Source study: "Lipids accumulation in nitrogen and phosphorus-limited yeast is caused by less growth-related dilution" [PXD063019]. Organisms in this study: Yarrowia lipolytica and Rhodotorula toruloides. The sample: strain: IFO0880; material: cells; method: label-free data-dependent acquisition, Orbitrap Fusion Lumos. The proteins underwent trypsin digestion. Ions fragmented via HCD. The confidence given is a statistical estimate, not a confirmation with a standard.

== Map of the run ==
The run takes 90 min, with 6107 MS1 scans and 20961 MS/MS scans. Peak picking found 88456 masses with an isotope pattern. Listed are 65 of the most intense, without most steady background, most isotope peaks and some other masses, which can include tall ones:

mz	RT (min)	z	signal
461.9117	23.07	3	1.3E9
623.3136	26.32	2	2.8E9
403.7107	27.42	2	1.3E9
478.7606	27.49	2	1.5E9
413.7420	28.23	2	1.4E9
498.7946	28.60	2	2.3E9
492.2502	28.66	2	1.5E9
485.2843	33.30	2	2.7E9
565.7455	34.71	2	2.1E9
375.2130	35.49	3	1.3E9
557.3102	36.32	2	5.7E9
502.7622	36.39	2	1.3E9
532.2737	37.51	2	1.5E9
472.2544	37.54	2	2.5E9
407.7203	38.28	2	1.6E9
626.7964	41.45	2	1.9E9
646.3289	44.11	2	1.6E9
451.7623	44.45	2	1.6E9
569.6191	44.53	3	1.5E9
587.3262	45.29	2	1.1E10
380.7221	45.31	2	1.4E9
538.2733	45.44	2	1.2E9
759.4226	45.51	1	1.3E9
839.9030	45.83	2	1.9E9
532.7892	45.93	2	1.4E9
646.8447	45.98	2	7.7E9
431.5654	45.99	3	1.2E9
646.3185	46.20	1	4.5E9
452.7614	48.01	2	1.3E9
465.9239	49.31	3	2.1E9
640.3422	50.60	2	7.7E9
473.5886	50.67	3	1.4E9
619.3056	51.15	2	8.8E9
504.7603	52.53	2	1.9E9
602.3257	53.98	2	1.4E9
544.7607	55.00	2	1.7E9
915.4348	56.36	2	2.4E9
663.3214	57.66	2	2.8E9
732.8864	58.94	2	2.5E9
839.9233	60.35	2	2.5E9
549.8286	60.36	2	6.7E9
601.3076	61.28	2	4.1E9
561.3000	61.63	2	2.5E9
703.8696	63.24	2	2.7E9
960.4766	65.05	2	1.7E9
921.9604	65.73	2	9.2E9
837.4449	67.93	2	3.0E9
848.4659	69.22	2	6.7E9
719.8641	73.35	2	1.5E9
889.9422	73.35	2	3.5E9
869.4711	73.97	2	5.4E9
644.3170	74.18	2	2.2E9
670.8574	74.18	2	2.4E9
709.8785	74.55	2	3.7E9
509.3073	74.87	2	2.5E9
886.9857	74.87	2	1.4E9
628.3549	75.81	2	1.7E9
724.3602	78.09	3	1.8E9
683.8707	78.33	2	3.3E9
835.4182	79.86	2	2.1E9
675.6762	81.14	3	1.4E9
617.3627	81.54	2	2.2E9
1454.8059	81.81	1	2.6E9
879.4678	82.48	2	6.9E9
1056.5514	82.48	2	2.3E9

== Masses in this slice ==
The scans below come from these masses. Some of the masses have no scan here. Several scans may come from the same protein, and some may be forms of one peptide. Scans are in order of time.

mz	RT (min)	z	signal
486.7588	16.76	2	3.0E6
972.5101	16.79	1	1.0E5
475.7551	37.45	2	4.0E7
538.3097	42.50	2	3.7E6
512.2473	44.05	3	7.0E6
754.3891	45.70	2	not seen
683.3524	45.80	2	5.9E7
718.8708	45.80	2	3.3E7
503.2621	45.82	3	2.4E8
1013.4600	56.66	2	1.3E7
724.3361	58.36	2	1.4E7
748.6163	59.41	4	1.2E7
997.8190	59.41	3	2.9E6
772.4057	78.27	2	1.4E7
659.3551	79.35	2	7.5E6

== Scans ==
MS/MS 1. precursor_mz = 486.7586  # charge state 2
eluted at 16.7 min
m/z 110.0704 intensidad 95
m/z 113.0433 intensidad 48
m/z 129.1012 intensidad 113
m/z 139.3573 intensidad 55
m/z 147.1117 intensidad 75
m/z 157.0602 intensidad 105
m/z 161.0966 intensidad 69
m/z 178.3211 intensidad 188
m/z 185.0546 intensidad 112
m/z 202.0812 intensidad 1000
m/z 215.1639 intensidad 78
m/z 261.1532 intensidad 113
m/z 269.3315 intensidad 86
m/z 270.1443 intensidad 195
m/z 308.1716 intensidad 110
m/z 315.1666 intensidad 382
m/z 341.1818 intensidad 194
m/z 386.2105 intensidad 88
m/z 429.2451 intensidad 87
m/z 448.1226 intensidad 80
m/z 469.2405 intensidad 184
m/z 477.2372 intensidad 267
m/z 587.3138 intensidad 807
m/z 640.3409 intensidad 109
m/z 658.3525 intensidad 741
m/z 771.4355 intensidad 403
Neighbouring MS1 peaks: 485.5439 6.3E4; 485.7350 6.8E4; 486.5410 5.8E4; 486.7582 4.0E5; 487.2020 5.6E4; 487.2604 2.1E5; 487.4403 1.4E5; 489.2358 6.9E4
Ion assignments: y1 (147.1117) | y2 (261.1532) | y4 (429.2451) | y6 (587.3138) | y7 (658.3525) | y8 (771.4355) | b2 (202.0812) | b3 (315.1666) | y1-H2O (129.1012) | y7-H2O (640.3409) | b2-NH3 (185.0546) | b5-H2O (469.2405)
Sequence: SNLATGPANK (almost certain, 99%)

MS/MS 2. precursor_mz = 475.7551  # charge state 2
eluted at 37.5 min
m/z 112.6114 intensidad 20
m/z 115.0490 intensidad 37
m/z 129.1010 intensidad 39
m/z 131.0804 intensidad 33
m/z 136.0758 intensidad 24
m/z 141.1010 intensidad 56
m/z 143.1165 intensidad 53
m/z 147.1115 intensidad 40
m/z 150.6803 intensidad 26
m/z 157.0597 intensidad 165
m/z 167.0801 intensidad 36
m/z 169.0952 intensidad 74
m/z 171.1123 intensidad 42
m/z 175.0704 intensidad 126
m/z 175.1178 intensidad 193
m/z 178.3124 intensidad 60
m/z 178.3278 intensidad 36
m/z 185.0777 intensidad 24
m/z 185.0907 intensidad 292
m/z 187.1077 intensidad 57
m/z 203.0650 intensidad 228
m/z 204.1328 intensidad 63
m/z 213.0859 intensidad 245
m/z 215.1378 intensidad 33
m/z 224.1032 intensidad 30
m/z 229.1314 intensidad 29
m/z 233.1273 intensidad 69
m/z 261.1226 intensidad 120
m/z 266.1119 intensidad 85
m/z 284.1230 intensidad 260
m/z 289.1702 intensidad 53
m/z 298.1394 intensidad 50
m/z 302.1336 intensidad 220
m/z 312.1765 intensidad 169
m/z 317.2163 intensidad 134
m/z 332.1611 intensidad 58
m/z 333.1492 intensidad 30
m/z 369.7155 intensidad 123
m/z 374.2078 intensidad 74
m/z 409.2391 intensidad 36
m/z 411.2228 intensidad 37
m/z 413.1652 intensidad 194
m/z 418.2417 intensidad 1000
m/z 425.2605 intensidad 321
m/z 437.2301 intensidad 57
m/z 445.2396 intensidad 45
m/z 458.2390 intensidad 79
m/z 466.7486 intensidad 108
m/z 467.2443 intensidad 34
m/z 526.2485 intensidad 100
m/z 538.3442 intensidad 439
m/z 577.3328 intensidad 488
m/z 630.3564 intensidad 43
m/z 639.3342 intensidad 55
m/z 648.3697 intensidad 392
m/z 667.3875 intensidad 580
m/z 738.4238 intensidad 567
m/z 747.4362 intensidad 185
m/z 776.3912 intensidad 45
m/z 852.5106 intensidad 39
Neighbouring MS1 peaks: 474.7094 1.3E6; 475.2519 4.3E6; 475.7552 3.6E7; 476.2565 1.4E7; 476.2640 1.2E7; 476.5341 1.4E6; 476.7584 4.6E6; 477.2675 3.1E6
Ion assignments: y1 (175.1178) | y2 (312.1765) | y3 (425.2605) | y4 (538.3442) | y5 (667.3875) | y6 (738.4238) | y6^2+ (369.7155) | y7^2+ (418.2417) | b2 (213.0859) | b3 (284.1230) | b4 (413.1652) | b5 (526.2485) | b6 (639.3342) | b7 (776.3912) | y7-H2O^2+ (409.2391) | b3-H2O (266.1119) | a2 (185.0907) | parent-H2O^2+ (466.7486) | parent-NH3^2+ (467.2443) | int PA-CO (141.1010) | int PA (169.0952) | int PAE (298.1394) | int PAEL (411.2228)
Sequence: DPAELLHR (almost certain, 99%)

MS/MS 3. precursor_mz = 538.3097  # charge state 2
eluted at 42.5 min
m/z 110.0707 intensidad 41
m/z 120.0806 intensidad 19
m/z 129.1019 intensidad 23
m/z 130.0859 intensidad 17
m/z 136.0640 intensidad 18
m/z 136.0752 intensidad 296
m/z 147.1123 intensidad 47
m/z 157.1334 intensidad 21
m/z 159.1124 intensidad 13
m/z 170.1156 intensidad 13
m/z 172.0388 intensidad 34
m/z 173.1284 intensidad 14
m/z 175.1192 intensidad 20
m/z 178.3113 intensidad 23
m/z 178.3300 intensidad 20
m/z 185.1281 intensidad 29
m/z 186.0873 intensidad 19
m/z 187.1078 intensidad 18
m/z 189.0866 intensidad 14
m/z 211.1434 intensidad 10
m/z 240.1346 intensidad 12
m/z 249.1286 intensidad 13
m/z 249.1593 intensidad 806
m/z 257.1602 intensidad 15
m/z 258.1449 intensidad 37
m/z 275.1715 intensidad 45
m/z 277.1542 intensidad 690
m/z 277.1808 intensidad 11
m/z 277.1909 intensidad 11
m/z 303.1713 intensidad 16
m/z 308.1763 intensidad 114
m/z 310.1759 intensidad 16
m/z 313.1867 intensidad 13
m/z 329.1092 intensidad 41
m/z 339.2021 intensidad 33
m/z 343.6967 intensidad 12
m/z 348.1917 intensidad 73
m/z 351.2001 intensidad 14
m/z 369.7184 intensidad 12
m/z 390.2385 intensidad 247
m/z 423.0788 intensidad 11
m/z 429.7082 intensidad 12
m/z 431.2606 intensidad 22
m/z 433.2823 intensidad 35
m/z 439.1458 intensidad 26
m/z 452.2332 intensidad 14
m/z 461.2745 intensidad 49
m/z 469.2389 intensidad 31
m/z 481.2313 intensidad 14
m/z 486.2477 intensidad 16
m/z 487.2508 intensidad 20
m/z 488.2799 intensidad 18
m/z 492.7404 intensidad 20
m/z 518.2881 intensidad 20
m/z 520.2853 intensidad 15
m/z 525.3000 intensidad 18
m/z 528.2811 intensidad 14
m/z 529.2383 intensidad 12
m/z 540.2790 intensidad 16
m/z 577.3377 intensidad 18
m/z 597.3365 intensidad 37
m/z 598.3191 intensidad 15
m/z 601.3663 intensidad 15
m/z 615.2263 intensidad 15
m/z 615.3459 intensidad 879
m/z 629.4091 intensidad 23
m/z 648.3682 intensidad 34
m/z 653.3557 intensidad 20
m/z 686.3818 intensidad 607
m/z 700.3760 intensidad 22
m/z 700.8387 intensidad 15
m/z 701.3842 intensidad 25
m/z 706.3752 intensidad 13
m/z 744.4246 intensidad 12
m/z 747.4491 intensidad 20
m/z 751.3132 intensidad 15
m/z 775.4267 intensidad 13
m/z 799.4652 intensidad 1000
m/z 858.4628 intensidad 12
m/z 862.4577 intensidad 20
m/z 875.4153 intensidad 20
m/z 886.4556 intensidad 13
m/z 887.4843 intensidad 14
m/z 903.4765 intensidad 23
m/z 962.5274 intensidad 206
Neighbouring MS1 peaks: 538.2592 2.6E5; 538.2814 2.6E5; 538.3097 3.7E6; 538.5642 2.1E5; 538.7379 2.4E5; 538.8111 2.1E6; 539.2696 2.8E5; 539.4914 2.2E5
Ion assignments: y1 (147.1123) | y2 (275.1715) | y4 (431.2606) | y5 (518.2881) | y6 (615.3459) | y6^2+ (308.1763) | y7 (686.3818) | y7^2+ (343.6967) | y8 (799.4652) | y9 (962.5274) | b2 (277.1542) | b3 (390.2385) | b4 (461.2745) | y1-H2O (129.1019) | y1-NH3 (130.0859) | y2-H2O (257.1602) | y2-NH3 (258.1449) | y6-H2O (597.3365) | y6-NH3 (598.3191) | a2 (249.1593) | a4 (433.2823) | int LA-CO (157.1334) | int LA (185.1281) | int YLA (348.1917) | int PSGVQ (469.2389) | imm Y (136.0752)
Sequence: IYLAPSGVQK (almost certain, 99%)

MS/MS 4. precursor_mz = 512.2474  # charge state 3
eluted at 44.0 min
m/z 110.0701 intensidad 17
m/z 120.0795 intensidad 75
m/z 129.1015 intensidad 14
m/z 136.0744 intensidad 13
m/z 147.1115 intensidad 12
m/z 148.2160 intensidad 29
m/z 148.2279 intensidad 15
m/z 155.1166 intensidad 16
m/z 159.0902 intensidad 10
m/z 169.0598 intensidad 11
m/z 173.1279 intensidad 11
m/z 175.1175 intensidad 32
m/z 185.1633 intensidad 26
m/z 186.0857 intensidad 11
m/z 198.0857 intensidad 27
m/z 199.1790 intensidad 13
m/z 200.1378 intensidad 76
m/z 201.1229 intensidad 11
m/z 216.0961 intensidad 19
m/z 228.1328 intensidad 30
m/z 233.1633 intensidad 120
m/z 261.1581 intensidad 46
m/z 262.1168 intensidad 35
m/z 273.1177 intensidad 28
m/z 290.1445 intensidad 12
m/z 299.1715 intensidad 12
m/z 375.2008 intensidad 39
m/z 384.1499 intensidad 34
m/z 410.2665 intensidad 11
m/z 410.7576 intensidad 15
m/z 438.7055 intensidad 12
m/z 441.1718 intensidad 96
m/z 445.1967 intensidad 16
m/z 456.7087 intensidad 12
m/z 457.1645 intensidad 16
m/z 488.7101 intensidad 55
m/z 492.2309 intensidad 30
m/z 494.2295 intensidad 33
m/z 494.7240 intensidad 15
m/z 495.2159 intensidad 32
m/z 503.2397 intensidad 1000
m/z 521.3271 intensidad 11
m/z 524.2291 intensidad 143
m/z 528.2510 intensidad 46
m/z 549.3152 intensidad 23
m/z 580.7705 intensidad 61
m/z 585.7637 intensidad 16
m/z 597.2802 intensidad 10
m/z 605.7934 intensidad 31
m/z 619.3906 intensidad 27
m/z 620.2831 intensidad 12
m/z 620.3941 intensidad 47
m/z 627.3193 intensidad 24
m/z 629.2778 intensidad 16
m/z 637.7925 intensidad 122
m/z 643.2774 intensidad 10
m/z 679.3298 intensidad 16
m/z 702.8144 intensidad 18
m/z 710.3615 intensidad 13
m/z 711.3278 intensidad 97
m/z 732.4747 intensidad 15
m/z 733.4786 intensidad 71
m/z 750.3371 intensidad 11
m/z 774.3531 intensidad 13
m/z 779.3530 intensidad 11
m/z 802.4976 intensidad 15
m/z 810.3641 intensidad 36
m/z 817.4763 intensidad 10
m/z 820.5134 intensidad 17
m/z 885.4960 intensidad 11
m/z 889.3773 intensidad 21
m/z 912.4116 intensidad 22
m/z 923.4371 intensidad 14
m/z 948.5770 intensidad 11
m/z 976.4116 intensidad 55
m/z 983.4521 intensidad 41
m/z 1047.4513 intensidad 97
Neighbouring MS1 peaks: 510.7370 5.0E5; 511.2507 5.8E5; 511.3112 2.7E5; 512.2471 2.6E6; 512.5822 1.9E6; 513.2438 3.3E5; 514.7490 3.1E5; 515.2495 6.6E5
Ion assignments: y1 (175.1175) | y4 (528.2510) | y5 (627.3193) | y6 (774.3531) | y7 (889.3773) | y7^2+ (445.1967) | y8 (976.4116) | y8^2+ (488.7101) | y9 (1047.4513) | y9^2+ (524.2291) | y10^2+ (580.7705) | y11^2+ (637.7925) | y12^2+ (711.3278) | b2 (261.1581) | b3 (375.2008) | y8-CH4SO (912.4116) | y8-CH4SO^2+ (456.7087) | y9-CH4SO (983.4521) | y9-CH4SO^2+ (492.2309) | y11-CH4SO^2+ (605.7934) | y11-NH3^2+ (629.2778) | y12-CH4SO^2+ (679.3298) | y12-NH3^2+ (702.8144) | a2 (233.1633) | int NIA (299.1715) | imm H (110.0701) | imm F (120.0795)
Sequence: IFNIASDM[Oxidation]VSHER (almost certain, 99%)

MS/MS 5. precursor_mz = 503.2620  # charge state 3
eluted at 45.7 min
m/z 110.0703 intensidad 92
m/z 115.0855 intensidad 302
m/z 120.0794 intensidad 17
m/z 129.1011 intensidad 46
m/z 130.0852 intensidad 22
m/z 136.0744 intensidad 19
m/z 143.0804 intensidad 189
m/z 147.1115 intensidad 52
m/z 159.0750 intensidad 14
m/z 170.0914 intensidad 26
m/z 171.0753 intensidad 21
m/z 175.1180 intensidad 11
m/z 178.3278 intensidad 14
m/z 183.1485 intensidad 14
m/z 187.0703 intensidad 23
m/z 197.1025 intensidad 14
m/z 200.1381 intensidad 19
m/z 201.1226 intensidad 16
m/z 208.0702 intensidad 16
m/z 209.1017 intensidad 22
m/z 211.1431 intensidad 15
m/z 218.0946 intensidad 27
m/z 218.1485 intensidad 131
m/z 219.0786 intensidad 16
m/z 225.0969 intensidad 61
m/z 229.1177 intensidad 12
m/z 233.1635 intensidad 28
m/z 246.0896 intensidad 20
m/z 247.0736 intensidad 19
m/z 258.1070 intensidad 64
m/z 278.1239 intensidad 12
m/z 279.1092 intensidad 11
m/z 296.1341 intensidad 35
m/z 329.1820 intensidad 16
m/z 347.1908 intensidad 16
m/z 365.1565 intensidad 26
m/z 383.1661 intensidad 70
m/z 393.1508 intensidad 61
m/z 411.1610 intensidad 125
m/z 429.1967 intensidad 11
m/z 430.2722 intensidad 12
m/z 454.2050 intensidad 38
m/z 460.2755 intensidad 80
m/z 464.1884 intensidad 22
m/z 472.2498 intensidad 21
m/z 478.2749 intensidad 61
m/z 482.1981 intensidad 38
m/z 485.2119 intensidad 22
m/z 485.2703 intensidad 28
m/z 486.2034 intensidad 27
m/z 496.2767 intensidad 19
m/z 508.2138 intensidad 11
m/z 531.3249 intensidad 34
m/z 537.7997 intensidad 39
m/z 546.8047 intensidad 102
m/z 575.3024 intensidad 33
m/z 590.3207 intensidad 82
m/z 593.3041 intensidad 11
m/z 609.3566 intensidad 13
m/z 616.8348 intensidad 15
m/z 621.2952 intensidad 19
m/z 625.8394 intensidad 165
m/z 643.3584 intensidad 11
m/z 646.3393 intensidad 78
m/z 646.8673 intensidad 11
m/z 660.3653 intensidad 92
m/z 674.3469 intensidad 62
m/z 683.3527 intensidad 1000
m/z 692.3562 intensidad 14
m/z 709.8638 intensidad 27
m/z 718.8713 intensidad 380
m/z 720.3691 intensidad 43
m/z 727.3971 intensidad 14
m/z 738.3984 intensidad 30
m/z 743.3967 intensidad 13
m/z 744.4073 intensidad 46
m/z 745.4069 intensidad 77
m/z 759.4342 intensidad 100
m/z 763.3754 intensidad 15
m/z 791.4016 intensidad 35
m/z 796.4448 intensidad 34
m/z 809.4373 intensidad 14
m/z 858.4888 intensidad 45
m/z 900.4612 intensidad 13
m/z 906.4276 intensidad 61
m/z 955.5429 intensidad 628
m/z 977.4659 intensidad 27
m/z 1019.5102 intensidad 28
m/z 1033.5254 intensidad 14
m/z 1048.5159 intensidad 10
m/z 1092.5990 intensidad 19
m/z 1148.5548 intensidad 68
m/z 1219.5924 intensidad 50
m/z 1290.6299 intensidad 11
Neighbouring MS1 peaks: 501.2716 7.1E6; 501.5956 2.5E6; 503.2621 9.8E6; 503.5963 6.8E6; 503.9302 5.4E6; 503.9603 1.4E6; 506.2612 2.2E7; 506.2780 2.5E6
Ion assignments: y1 (147.1115) | y2 (218.1485) | y3 (347.1908) | y4 (460.2755) | y5 (575.3024) | y6 (646.3393) | y7 (745.4069) | y8 (858.4888) | y9 (955.5429) | y9^2+ (478.2749) | y10 (1092.5990) | y10^2+ (546.8047) | y11^2+ (590.3207) | y12^2+ (625.8394) | y13^2+ (683.3527) | y14^2+ (718.8713) | b2 (143.0804) | b3 (258.1070) | b8 (763.3754) | b13 (1290.6299) | y1-H2O (129.1011) | y1-NH3 (130.0852) | y2-H2O (200.1381) | y2-NH3 (201.1226) | y3-H2O (329.1820) | y7-H2O (727.3971) | y10-H2O^2+ (537.7997) | y12-H2O^2+ (616.8348) | y13-H2O^2+ (674.3469) | y14-H2O^2+ (709.8638) | a2 (115.0855) | int AS (159.0750) | int PL-CO (183.1485) | int AD (187.0703) | int SH-CO (197.1025) | int PL (211.1431) | int SH (225.0969) | int DL (229.1177) | int ASH-H2O (278.1239) | int ASH (296.1341) | int DASH (411.1610) | int ADLE (429.1967) | int PLVAD (496.2767) | int PLVADL (609.3566) | imm H (110.0703)
Sequence: AADASHPLVADLEAK (almost certain, 99%)

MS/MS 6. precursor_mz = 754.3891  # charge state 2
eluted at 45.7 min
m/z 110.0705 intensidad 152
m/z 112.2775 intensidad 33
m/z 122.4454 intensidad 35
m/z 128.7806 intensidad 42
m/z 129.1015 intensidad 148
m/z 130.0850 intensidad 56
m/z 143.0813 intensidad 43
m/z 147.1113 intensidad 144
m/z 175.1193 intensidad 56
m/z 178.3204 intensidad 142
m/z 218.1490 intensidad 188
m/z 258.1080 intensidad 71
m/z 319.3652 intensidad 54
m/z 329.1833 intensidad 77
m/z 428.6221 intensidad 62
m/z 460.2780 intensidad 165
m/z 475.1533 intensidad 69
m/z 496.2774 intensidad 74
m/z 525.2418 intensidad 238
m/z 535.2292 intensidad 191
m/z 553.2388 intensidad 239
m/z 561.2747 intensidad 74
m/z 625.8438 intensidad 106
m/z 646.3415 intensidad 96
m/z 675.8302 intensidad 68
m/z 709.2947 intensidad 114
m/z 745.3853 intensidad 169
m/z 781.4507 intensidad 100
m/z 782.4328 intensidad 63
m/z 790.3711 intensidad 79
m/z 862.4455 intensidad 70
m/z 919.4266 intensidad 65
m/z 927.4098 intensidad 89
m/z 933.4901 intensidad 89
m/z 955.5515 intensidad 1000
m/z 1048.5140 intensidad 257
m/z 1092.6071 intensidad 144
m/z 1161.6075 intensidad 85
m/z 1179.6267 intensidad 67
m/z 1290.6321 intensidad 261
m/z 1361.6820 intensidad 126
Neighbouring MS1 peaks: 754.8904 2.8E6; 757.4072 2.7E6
Same neutral mass as scan 5, at another charge and at about the same time. Shared peaks include scan 5's b13, y1, y2, y4, y6, y9, y10 and y12^2+.
Ion assignments: y1 (147.1113) | y2 (218.1490) | y4 (460.2780) | y6 (646.3415) | y9 (955.5515) | y10 (1092.6071) | y11 (1179.6267) | y12^2+ (625.8438) | b2 (143.0813) | b3 (258.1080) | b6 (553.2388) | b9 (862.4455) | b10 (933.4901) | b11 (1048.5140) | b12 (1161.6075) | b13 (1290.6321) | b14 (1361.6820) | y1-H2O (129.1015) | y1-NH3 (130.0850) | y3-H2O (329.1833) | b6-H2O (535.2292) | a6 (525.2418) | parent-H2O^2+ (745.3853) | int PLVAD (496.2774) | imm H (110.0705)
Sequence: AADASHPLVADLEAK (almost certain, 99%)

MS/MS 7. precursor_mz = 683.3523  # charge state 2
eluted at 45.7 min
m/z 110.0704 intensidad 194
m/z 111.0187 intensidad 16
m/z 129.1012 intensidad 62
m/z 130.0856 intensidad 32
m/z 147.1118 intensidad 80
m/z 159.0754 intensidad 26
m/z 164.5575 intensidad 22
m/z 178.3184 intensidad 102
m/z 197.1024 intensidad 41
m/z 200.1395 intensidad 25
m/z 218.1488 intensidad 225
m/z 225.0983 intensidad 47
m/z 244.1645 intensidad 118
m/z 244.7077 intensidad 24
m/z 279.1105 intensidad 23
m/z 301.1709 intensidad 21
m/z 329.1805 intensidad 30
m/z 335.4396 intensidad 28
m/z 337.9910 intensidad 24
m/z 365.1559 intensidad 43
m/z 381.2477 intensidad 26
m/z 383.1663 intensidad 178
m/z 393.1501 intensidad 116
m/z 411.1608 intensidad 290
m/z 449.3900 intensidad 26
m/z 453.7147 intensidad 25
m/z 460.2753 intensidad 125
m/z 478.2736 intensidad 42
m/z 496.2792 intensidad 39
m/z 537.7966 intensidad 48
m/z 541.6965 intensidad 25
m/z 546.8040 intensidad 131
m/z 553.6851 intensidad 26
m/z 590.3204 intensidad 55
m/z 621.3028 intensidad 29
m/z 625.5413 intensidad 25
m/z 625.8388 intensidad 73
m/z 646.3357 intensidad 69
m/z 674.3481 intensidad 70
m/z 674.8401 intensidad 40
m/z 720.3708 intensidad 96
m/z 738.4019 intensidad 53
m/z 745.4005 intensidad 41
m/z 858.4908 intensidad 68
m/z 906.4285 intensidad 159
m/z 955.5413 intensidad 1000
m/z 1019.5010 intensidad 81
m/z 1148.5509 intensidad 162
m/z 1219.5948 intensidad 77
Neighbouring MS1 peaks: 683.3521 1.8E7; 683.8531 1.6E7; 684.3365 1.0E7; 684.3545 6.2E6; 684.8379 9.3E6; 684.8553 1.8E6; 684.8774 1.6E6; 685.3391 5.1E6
Compared with scan 6, the neutral mass is about 142.07 Da lighter. The peaks in common include that scan's y1, y2, y4, y6, y9 and y12^2+. Shifted by that mass: that scan's b6 to 411.1608 (b4 here), b9 to 720.3708 (b7 here), b11 to 906.4285 (b9 here), b13 to 1148.5509 (b11 here), b14 to 1219.5948 (b12 here).
Ion assignments: y1 (147.1118) | y2 (218.1488) | y4 (460.2753) | y6 (646.3357) | y7 (745.4005) | y8 (858.4908) | y9 (955.5413) | y9^2+ (478.2736) | y10^2+ (546.8040) | y11^2+ (590.3204) | y12^2+ (625.8388) | b4 (411.1608) | b6 (621.3028) | b7 (720.3708) | b9 (906.4285) | b9^2+ (453.7147) | b10 (1019.5010) | b11 (1148.5509) | b12 (1219.5948) | y1-H2O (129.1012) | y1-NH3 (130.0856) | y2-H2O (200.1395) | y3-H2O (329.1805) | y10-H2O^2+ (537.7966) | b4-H2O (393.1501) | a2 (159.0754) | a4 (383.1663) | parent-H2O^2+ (674.3481) | parent-NH3^2+ (674.8401) | int SH-CO (197.1024) | int SH (225.0983) | int PLVA (381.2477) | imm H (110.0704)
Sequence: DASHPLVADLEAK (almost certain, 99%)

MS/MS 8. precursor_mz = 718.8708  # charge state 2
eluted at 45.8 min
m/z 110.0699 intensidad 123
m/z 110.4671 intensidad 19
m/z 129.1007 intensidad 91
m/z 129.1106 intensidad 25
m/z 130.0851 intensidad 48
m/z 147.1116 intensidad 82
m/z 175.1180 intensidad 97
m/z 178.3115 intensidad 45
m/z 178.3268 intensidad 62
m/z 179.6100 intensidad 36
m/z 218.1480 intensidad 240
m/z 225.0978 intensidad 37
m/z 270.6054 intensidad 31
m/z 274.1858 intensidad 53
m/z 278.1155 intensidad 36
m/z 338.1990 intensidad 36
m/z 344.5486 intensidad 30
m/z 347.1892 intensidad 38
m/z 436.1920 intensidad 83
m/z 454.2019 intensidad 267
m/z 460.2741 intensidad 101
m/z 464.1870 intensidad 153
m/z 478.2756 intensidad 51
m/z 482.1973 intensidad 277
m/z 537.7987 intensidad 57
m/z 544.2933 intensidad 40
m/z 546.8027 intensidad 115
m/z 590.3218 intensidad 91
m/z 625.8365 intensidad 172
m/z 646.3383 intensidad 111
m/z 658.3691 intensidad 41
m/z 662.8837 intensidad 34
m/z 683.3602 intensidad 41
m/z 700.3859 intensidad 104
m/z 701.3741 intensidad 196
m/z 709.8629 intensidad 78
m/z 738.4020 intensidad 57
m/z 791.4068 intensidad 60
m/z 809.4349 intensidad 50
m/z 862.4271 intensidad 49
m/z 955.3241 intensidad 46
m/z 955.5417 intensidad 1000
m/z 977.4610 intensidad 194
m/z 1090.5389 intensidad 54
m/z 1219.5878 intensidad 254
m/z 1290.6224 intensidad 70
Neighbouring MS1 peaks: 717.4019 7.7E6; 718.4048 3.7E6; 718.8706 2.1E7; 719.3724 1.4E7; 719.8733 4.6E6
Against scan 6, the neutral mass is about 71.04 Da lighter. Recurring here: scan 6's y1, y2, y4, y6, y9 and y12^2+. Shifted by that mass: that scan's b6 to 482.1973 (b5 here), b9 to 791.4068 (b8 here), b11 to 977.4610 (b10 here), b13 to 1219.5878 (b12 here), b14 to 1290.6224 (b13 here).
Ion assignments: y1 (147.1116) | y2 (218.1480) | y3 (347.1892) | y4 (460.2741) | y6 (646.3383) | y9 (955.5417) | y9^2+ (478.2756) | y10^2+ (546.8027) | y11^2+ (590.3218) | y12^2+ (625.8365) | y13^2+ (683.3602) | b5 (482.1973) | b8 (791.4068) | b9 (862.4271) | b10 (977.4610) | b11 (1090.5389) | b12 (1219.5878) | b13 (1290.6224) | y1-H2O (129.1007) | y1-NH3 (130.0851) | y10-H2O^2+ (537.7987) | b5-H2O (464.1870) | a5 (454.2019) | parent-H2O^2+ (709.8629) | int SH (225.0978) | imm H (110.0699)
Sequence: ADASHPLVADLEAK (almost certain, 99%)

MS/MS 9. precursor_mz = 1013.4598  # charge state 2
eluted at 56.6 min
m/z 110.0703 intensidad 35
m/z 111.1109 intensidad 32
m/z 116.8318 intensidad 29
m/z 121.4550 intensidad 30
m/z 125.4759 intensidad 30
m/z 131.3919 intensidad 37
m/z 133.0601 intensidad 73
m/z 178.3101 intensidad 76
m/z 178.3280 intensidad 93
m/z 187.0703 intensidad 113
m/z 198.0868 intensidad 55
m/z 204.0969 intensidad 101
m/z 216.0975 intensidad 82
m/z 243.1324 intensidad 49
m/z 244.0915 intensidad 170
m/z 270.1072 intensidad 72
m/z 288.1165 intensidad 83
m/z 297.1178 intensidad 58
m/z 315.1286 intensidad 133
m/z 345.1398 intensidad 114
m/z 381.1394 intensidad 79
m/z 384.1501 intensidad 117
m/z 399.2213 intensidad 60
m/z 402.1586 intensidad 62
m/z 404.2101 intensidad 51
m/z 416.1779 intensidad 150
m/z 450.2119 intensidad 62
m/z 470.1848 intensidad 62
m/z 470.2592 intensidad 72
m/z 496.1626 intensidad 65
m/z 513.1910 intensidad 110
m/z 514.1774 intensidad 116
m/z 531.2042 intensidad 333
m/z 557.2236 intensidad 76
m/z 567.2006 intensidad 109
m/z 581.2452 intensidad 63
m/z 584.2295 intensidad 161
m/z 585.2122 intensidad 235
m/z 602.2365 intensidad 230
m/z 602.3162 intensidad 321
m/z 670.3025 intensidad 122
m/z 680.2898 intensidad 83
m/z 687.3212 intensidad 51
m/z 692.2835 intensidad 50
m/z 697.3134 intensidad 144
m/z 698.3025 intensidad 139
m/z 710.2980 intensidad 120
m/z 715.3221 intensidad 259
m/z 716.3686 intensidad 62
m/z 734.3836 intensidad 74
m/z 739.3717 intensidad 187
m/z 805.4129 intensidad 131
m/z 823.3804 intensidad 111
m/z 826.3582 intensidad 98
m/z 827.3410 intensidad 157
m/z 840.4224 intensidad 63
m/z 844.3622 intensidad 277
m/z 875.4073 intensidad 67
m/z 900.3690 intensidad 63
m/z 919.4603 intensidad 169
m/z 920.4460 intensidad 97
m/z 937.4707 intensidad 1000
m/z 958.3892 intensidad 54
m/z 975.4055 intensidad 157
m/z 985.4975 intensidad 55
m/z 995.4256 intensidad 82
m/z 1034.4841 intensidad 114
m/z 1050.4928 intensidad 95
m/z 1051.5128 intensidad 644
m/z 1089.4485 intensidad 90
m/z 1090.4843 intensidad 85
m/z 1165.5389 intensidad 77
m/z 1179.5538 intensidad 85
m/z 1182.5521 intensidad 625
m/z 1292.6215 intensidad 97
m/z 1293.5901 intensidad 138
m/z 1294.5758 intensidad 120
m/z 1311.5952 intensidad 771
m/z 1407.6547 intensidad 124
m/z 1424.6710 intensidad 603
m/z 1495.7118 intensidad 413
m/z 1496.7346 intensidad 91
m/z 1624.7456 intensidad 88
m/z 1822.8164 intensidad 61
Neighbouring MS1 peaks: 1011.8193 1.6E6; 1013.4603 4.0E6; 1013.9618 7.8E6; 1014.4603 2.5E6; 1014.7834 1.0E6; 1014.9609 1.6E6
Ion assignments: y1 (133.0601) | y2 (204.0969) | y4 (404.2101) | y6 (602.3162) | y7 (739.3717) | y8 (840.4224) | y9 (937.4707) | y10 (1051.5128) | y11 (1182.5521) | y12 (1311.5952) | y13 (1424.6710) | y14 (1495.7118) | y15 (1624.7456) | b2 (187.0703) | b3 (288.1165) | b4 (402.1586) | b5 (531.2042) | b6 (602.2365) | b7 (715.3221) | b8 (844.3622) | b9 (975.4055) | b10 (1089.4485) | b17 (1822.8164) | y8-NH3 (823.3804) | y9-H2O (919.4603) | y10-NH3 (1034.4841) | y11-NH3 (1165.5389) | y12-H2O (1293.5901) | y12-NH3 (1294.5758) | y13-NH3 (1407.6547) | b3-H2O (270.1072) | b4-H2O (384.1501) | b5-H2O (513.1910) | b5-NH3 (514.1774) | b6-H2O (584.2295) | b6-NH3 (585.2122) | b7-H2O (697.3134) | b7-NH3 (698.3025) | b8-H2O (826.3582) | b8-NH3 (827.3410) | b9-NH3 (958.3892) | int TN-H2O (198.0868) | int TN (216.0975) | int LE (243.1324) | int NE (244.0915) | int NEA-H2O (297.1178) | int NEA (315.1286) | int TNE (345.1398) | int PTSL (399.2213) | int ATNE (416.1779) | int PTSLA (470.2592) | imm H (110.0703)
Sequence: DATNEALEMNPTHPTSLAN (almost certain, 99%)

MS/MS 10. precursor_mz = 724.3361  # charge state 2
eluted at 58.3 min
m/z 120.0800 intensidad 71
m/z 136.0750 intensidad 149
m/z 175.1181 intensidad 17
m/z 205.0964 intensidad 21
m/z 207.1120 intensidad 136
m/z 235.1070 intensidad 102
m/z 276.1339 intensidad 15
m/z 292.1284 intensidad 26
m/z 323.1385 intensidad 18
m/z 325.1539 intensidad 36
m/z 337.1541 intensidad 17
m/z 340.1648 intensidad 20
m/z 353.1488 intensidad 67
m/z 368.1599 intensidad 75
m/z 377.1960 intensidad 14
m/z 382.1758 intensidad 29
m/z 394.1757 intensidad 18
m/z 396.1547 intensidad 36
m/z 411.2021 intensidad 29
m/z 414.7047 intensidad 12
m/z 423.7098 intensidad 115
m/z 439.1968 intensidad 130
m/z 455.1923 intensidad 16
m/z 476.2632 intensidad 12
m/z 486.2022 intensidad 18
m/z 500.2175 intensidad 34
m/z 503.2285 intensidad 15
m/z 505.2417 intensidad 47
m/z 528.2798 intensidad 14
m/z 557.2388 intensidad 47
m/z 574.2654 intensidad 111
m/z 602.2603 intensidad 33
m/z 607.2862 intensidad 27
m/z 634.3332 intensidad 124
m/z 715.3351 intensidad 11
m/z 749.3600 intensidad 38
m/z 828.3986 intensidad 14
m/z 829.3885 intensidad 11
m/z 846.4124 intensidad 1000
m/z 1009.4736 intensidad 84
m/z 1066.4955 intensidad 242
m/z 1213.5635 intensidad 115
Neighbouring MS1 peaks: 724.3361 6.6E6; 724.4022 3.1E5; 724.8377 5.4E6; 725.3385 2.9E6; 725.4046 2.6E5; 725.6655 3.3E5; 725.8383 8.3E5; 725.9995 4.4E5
Ion assignments: y1 (175.1181) | y3 (377.1960) | y4 (476.2632) | y6 (634.3332) | y7 (749.3600) | y8 (846.4124) | y8^2+ (423.7098) | y9 (1009.4736) | y9^2+ (505.2417) | y10 (1066.4955) | y11 (1213.5635) | y11^2+ (607.2862) | b2 (235.1070) | b3 (382.1758) | b4 (439.1968) | b5 (602.2603) | y8-H2O (828.3986) | y8-NH3 (829.3885) | y8-H2O^2+ (414.7047) | a2 (207.1120) | a4 (411.2021) | a5 (574.2654) | parent-H2O^2+ (715.3351) | int FG (205.0964) | int YFG (368.1599) | imm F (120.0800) | imm Y (136.0750)
Sequence: AYFGYPDGTVMAR (almost certain, 99%)

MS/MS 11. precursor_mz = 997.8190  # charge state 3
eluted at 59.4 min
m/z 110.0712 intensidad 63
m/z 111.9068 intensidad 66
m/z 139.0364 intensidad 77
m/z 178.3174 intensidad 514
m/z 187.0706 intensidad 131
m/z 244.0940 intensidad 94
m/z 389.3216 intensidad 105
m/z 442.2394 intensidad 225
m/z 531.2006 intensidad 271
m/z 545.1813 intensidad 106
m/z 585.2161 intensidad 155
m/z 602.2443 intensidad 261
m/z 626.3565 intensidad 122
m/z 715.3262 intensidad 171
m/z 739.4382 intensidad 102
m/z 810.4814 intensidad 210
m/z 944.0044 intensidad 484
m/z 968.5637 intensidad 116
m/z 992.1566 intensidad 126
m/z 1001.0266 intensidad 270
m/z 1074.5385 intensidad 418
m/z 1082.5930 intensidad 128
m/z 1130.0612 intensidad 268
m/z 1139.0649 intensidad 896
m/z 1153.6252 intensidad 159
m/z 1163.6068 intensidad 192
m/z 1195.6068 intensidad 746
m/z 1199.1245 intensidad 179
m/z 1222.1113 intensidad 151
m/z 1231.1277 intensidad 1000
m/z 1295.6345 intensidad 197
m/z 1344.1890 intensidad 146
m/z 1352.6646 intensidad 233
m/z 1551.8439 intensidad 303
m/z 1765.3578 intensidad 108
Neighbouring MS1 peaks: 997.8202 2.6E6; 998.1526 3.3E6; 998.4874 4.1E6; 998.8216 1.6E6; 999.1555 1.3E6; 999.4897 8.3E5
Against scan 9, the neutral mass is about 965.53 Da heavier. Shared peaks include scan 9's b2, b5, b6 and b7.
Ion assignments: y4 (442.2394) | y6 (626.3565) | y7 (739.4382) | y8 (810.4814) | y11 (1082.5930) | y12 (1153.6252) | y16 (1551.8439) | y19^2+ (944.0044) | y20^2+ (1001.0266) | y21^2+ (1074.5385) | y22^2+ (1139.0649) | y23^2+ (1195.6068) | y24^2+ (1231.1277) | y25^2+ (1295.6345) | y26^2+ (1352.6646) | b2 (187.0706) | b5 (531.2006) | b6 (602.2443) | b7 (715.3262) | y22-H2O^2+ (1130.0612) | y23-CH4SO^2+ (1163.6068) | y24-CH4SO^2+ (1199.1245) | y24-H2O^2+ (1222.1113) | b6-NH3 (585.2161) | int NE (244.0940) | imm H (110.0712)
Sequence: DATNEALEM[Oxidation]NPTHPTSLANSAALALHTGK (almost certain, 99%)

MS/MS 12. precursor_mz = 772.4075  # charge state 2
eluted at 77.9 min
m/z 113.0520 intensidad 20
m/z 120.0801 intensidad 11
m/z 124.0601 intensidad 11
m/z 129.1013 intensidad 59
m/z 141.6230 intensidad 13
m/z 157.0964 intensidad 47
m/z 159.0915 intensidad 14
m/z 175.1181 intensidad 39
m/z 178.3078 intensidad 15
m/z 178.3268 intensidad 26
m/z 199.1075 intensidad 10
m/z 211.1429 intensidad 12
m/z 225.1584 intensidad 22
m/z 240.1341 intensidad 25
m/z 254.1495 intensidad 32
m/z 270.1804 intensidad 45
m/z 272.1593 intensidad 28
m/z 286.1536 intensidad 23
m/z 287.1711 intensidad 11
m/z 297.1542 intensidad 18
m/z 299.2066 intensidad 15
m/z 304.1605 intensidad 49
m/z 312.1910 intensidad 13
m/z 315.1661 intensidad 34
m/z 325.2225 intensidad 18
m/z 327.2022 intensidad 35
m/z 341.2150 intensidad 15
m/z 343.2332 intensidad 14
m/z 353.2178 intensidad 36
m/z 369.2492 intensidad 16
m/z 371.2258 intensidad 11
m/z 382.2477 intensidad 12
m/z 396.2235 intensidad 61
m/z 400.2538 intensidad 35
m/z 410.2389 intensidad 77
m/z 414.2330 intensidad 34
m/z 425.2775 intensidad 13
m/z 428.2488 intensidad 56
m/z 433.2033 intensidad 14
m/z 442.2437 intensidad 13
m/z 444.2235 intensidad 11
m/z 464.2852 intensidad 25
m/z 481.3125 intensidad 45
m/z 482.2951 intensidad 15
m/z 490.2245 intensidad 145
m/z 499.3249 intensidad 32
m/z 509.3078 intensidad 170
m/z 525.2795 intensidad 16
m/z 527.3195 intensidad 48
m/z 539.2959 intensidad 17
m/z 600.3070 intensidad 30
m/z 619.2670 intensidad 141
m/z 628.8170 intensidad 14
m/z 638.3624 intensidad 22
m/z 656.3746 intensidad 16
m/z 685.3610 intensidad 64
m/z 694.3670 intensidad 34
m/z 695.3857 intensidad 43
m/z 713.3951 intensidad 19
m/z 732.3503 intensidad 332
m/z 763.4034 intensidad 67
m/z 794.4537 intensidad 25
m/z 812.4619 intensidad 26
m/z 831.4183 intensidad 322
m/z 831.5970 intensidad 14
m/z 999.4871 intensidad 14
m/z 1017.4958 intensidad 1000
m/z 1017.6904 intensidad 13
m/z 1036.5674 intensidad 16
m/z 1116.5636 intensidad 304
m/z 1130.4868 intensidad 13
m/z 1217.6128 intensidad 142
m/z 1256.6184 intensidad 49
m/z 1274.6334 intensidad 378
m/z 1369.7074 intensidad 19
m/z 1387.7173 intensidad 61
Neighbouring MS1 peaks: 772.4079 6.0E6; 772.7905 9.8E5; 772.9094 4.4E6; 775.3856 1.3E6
Ion assignments: y1 (175.1181) | y2 (304.1605) | y3 (433.2033) | y4 (490.2245) | y5 (619.2670) | y6 (732.3503) | y7 (831.4183) | y8 (1017.4958) | y9 (1116.5636) | y10 (1217.6128) | y11 (1274.6334) | y12 (1387.7173) | y12^2+ (694.3670) | b2 (157.0964) | b3 (270.1804) | b4 (327.2022) | b5 (428.2488) | b6 (527.3195) | b7 (713.3951) | b8 (812.4619) | b13 (1369.7074) | y2-H2O (286.1536) | y8-H2O (999.4871) | y10-H2O^2+ (600.3070) | y11-H2O (1256.6184) | y11-H2O^2+ (628.8170) | y12-H2O^2+ (685.3610) | b5-H2O (410.2389) | b6-H2O (509.3078) | b7-H2O (695.3857) | b8-H2O (794.4537) | a2 (129.1013) | a4 (299.2066) | a5 (400.2538) | a6 (499.3249) | parent-H2O^2+ (763.4034) | int IGT-H2O (254.1495) | int IGT (272.1593) | int VIGT (371.2258) | int GTVW (444.2235) | imm W (159.0915)
Sequence: GVIGTVWVLEGEER (almost certain, 99%)

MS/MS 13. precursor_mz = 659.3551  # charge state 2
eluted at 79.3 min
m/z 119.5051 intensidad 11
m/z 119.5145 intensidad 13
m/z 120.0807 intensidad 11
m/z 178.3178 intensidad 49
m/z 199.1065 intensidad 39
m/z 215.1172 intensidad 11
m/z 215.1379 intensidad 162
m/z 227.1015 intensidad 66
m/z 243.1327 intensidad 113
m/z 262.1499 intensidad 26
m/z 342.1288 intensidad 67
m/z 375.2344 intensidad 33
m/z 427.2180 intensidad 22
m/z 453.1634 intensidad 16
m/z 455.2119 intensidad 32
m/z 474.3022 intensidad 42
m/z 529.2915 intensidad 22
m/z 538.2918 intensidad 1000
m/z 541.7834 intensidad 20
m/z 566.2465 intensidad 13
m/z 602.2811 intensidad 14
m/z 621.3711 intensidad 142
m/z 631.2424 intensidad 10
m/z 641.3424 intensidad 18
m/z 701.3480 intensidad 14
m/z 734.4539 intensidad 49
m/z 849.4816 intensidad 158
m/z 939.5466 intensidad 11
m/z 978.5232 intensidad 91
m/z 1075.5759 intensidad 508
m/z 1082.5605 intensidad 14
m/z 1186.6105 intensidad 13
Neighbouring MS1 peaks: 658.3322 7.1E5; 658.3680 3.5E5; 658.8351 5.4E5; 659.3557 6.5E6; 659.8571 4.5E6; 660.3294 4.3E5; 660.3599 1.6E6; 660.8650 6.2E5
Ion assignments: y2 (262.1499) | y3 (375.2344) | y4 (474.3022) | y5 (621.3711) | y6 (734.4539) | y7 (849.4816) | y8 (978.5232) | y9 (1075.5759) | y9^2+ (538.2918) | b2 (243.1327) | y9-H2O^2+ (529.2915) | y10-H2O (1186.6105) | b5-H2O (566.2465) | a2 (215.1379) | int EP-CO (199.1065) | int EP (227.1015) | int PED (342.1288) | int PEDI (455.2119) | int PEDIF (602.2811) | int PEDIFV (701.3480) | imm F (120.0807)
Sequence: IEPEDIFVLSR (almost certain, 99%)

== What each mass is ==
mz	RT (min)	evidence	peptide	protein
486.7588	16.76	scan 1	SNLATGPANK	BY PROTMAP: gi|342321061|gb|EGU12999.1| Proteophosphoglycan ppg4 [Rhodotorula glutinis ATCC 204091] (A0A0K3CBP0)
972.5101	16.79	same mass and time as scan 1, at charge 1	SNLATGPANK	BY PROTMAP: gi|342321061|gb|EGU12999.1| Proteophosphoglycan ppg4 [Rhodotorula glutinis ATCC 204091] (A0A0K3CBP0)
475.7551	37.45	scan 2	DPAELLHR	Ribose-5-phosphate isomerase (A0A0K3CC83)
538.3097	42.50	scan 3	IYLAPSGVQK	MDE1
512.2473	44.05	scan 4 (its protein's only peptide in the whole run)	IFNIASDM[Oxidation]VSHER	BY PROTMAP: gi|342320571|gb|EGU12511.1| GDSL Lipase/Acylhydrolase [Rhodotorula glutinis ATCC 204091] (A0A0K3CGU2) (rests on one peptide)
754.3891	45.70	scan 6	AADASHPLVADLEAK	BY PROTMAP: gi|342321061|gb|EGU12999.1| Proteophosphoglycan ppg4 [Rhodotorula glutinis ATCC 204091] (A0A0K3CBP0)
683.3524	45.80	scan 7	DASHPLVADLEAK	BY PROTMAP: gi|342321061|gb|EGU12999.1| Proteophosphoglycan ppg4 [Rhodotorula glutinis ATCC 204091] (A0A0K3CBP0)
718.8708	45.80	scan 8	ADASHPLVADLEAK	BY PROTMAP: gi|342321061|gb|EGU12999.1| Proteophosphoglycan ppg4 [Rhodotorula glutinis ATCC 204091] (A0A0K3CBP0)
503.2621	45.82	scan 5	AADASHPLVADLEAK	BY PROTMAP: gi|342321061|gb|EGU12999.1| Proteophosphoglycan ppg4 [Rhodotorula glutinis ATCC 204091] (A0A0K3CBP0)
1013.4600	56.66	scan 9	DATNEALEMNPTHPTSLAN	BY PROTMAP: gi|342321061|gb|EGU12999.1| Proteophosphoglycan ppg4 [Rhodotorula glutinis ATCC 204091] (A0A0K3CBP0)
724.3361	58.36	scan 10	AYFGYPDGTVMAR	Ribose-5-phosphate isomerase (A0A0K3CC83)
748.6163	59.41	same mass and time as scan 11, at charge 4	DATNEALEM[Oxidation]NPTHPTSLANSAALALHTGK	BY PROTMAP: gi|342321061|gb|EGU12999.1| Proteophosphoglycan ppg4 [Rhodotorula glutinis ATCC 204091] (A0A0K3CBP0)
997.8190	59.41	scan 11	DATNEALEM[Oxidation]NPTHPTSLANSAALALHTGK	BY PROTMAP: gi|342321061|gb|EGU12999.1| Proteophosphoglycan ppg4 [Rhodotorula glutinis ATCC 204091] (A0A0K3CBP0)
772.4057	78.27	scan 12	GVIGTVWVLEGEER	BY PROTMAP: gi|342321061|gb|EGU12999.1| Proteophosphoglycan ppg4 [Rhodotorula glutinis ATCC 204091] (A0A0K3CBP0)
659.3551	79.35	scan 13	IEPEDIFVLSR	MDE1

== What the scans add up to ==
- Scans 1, 5, 6, 7, 8, 9, 11 and 12: 7 peptides of BY PROTMAP: gi|342321061|gb|EGU12999.1| Proteophosphoglycan ppg4 [Rhodotorula glutinis ATCC 204091] (FGENESH: predicted gene_5.580, A0A0K3CBP0). These scans cover residues 486-499, 538-547, 588-616 and 630-644 of its 661 residues.
- Scans 2 and 10: 2 peptides of Ribose-5-phosphate isomerase (FGENESH: predicted gene_3.472, A0A0K3CC83). These scans cover residues 272-279 and 299-311 of its 335 residues.
- Scans 3 and 13: 2 peptides of Methylthioribulose-1-phosphate dehydratase (MDE1, A0A061AKI3). These scans cover residues 59-68 and 71-81 of its 243 residues.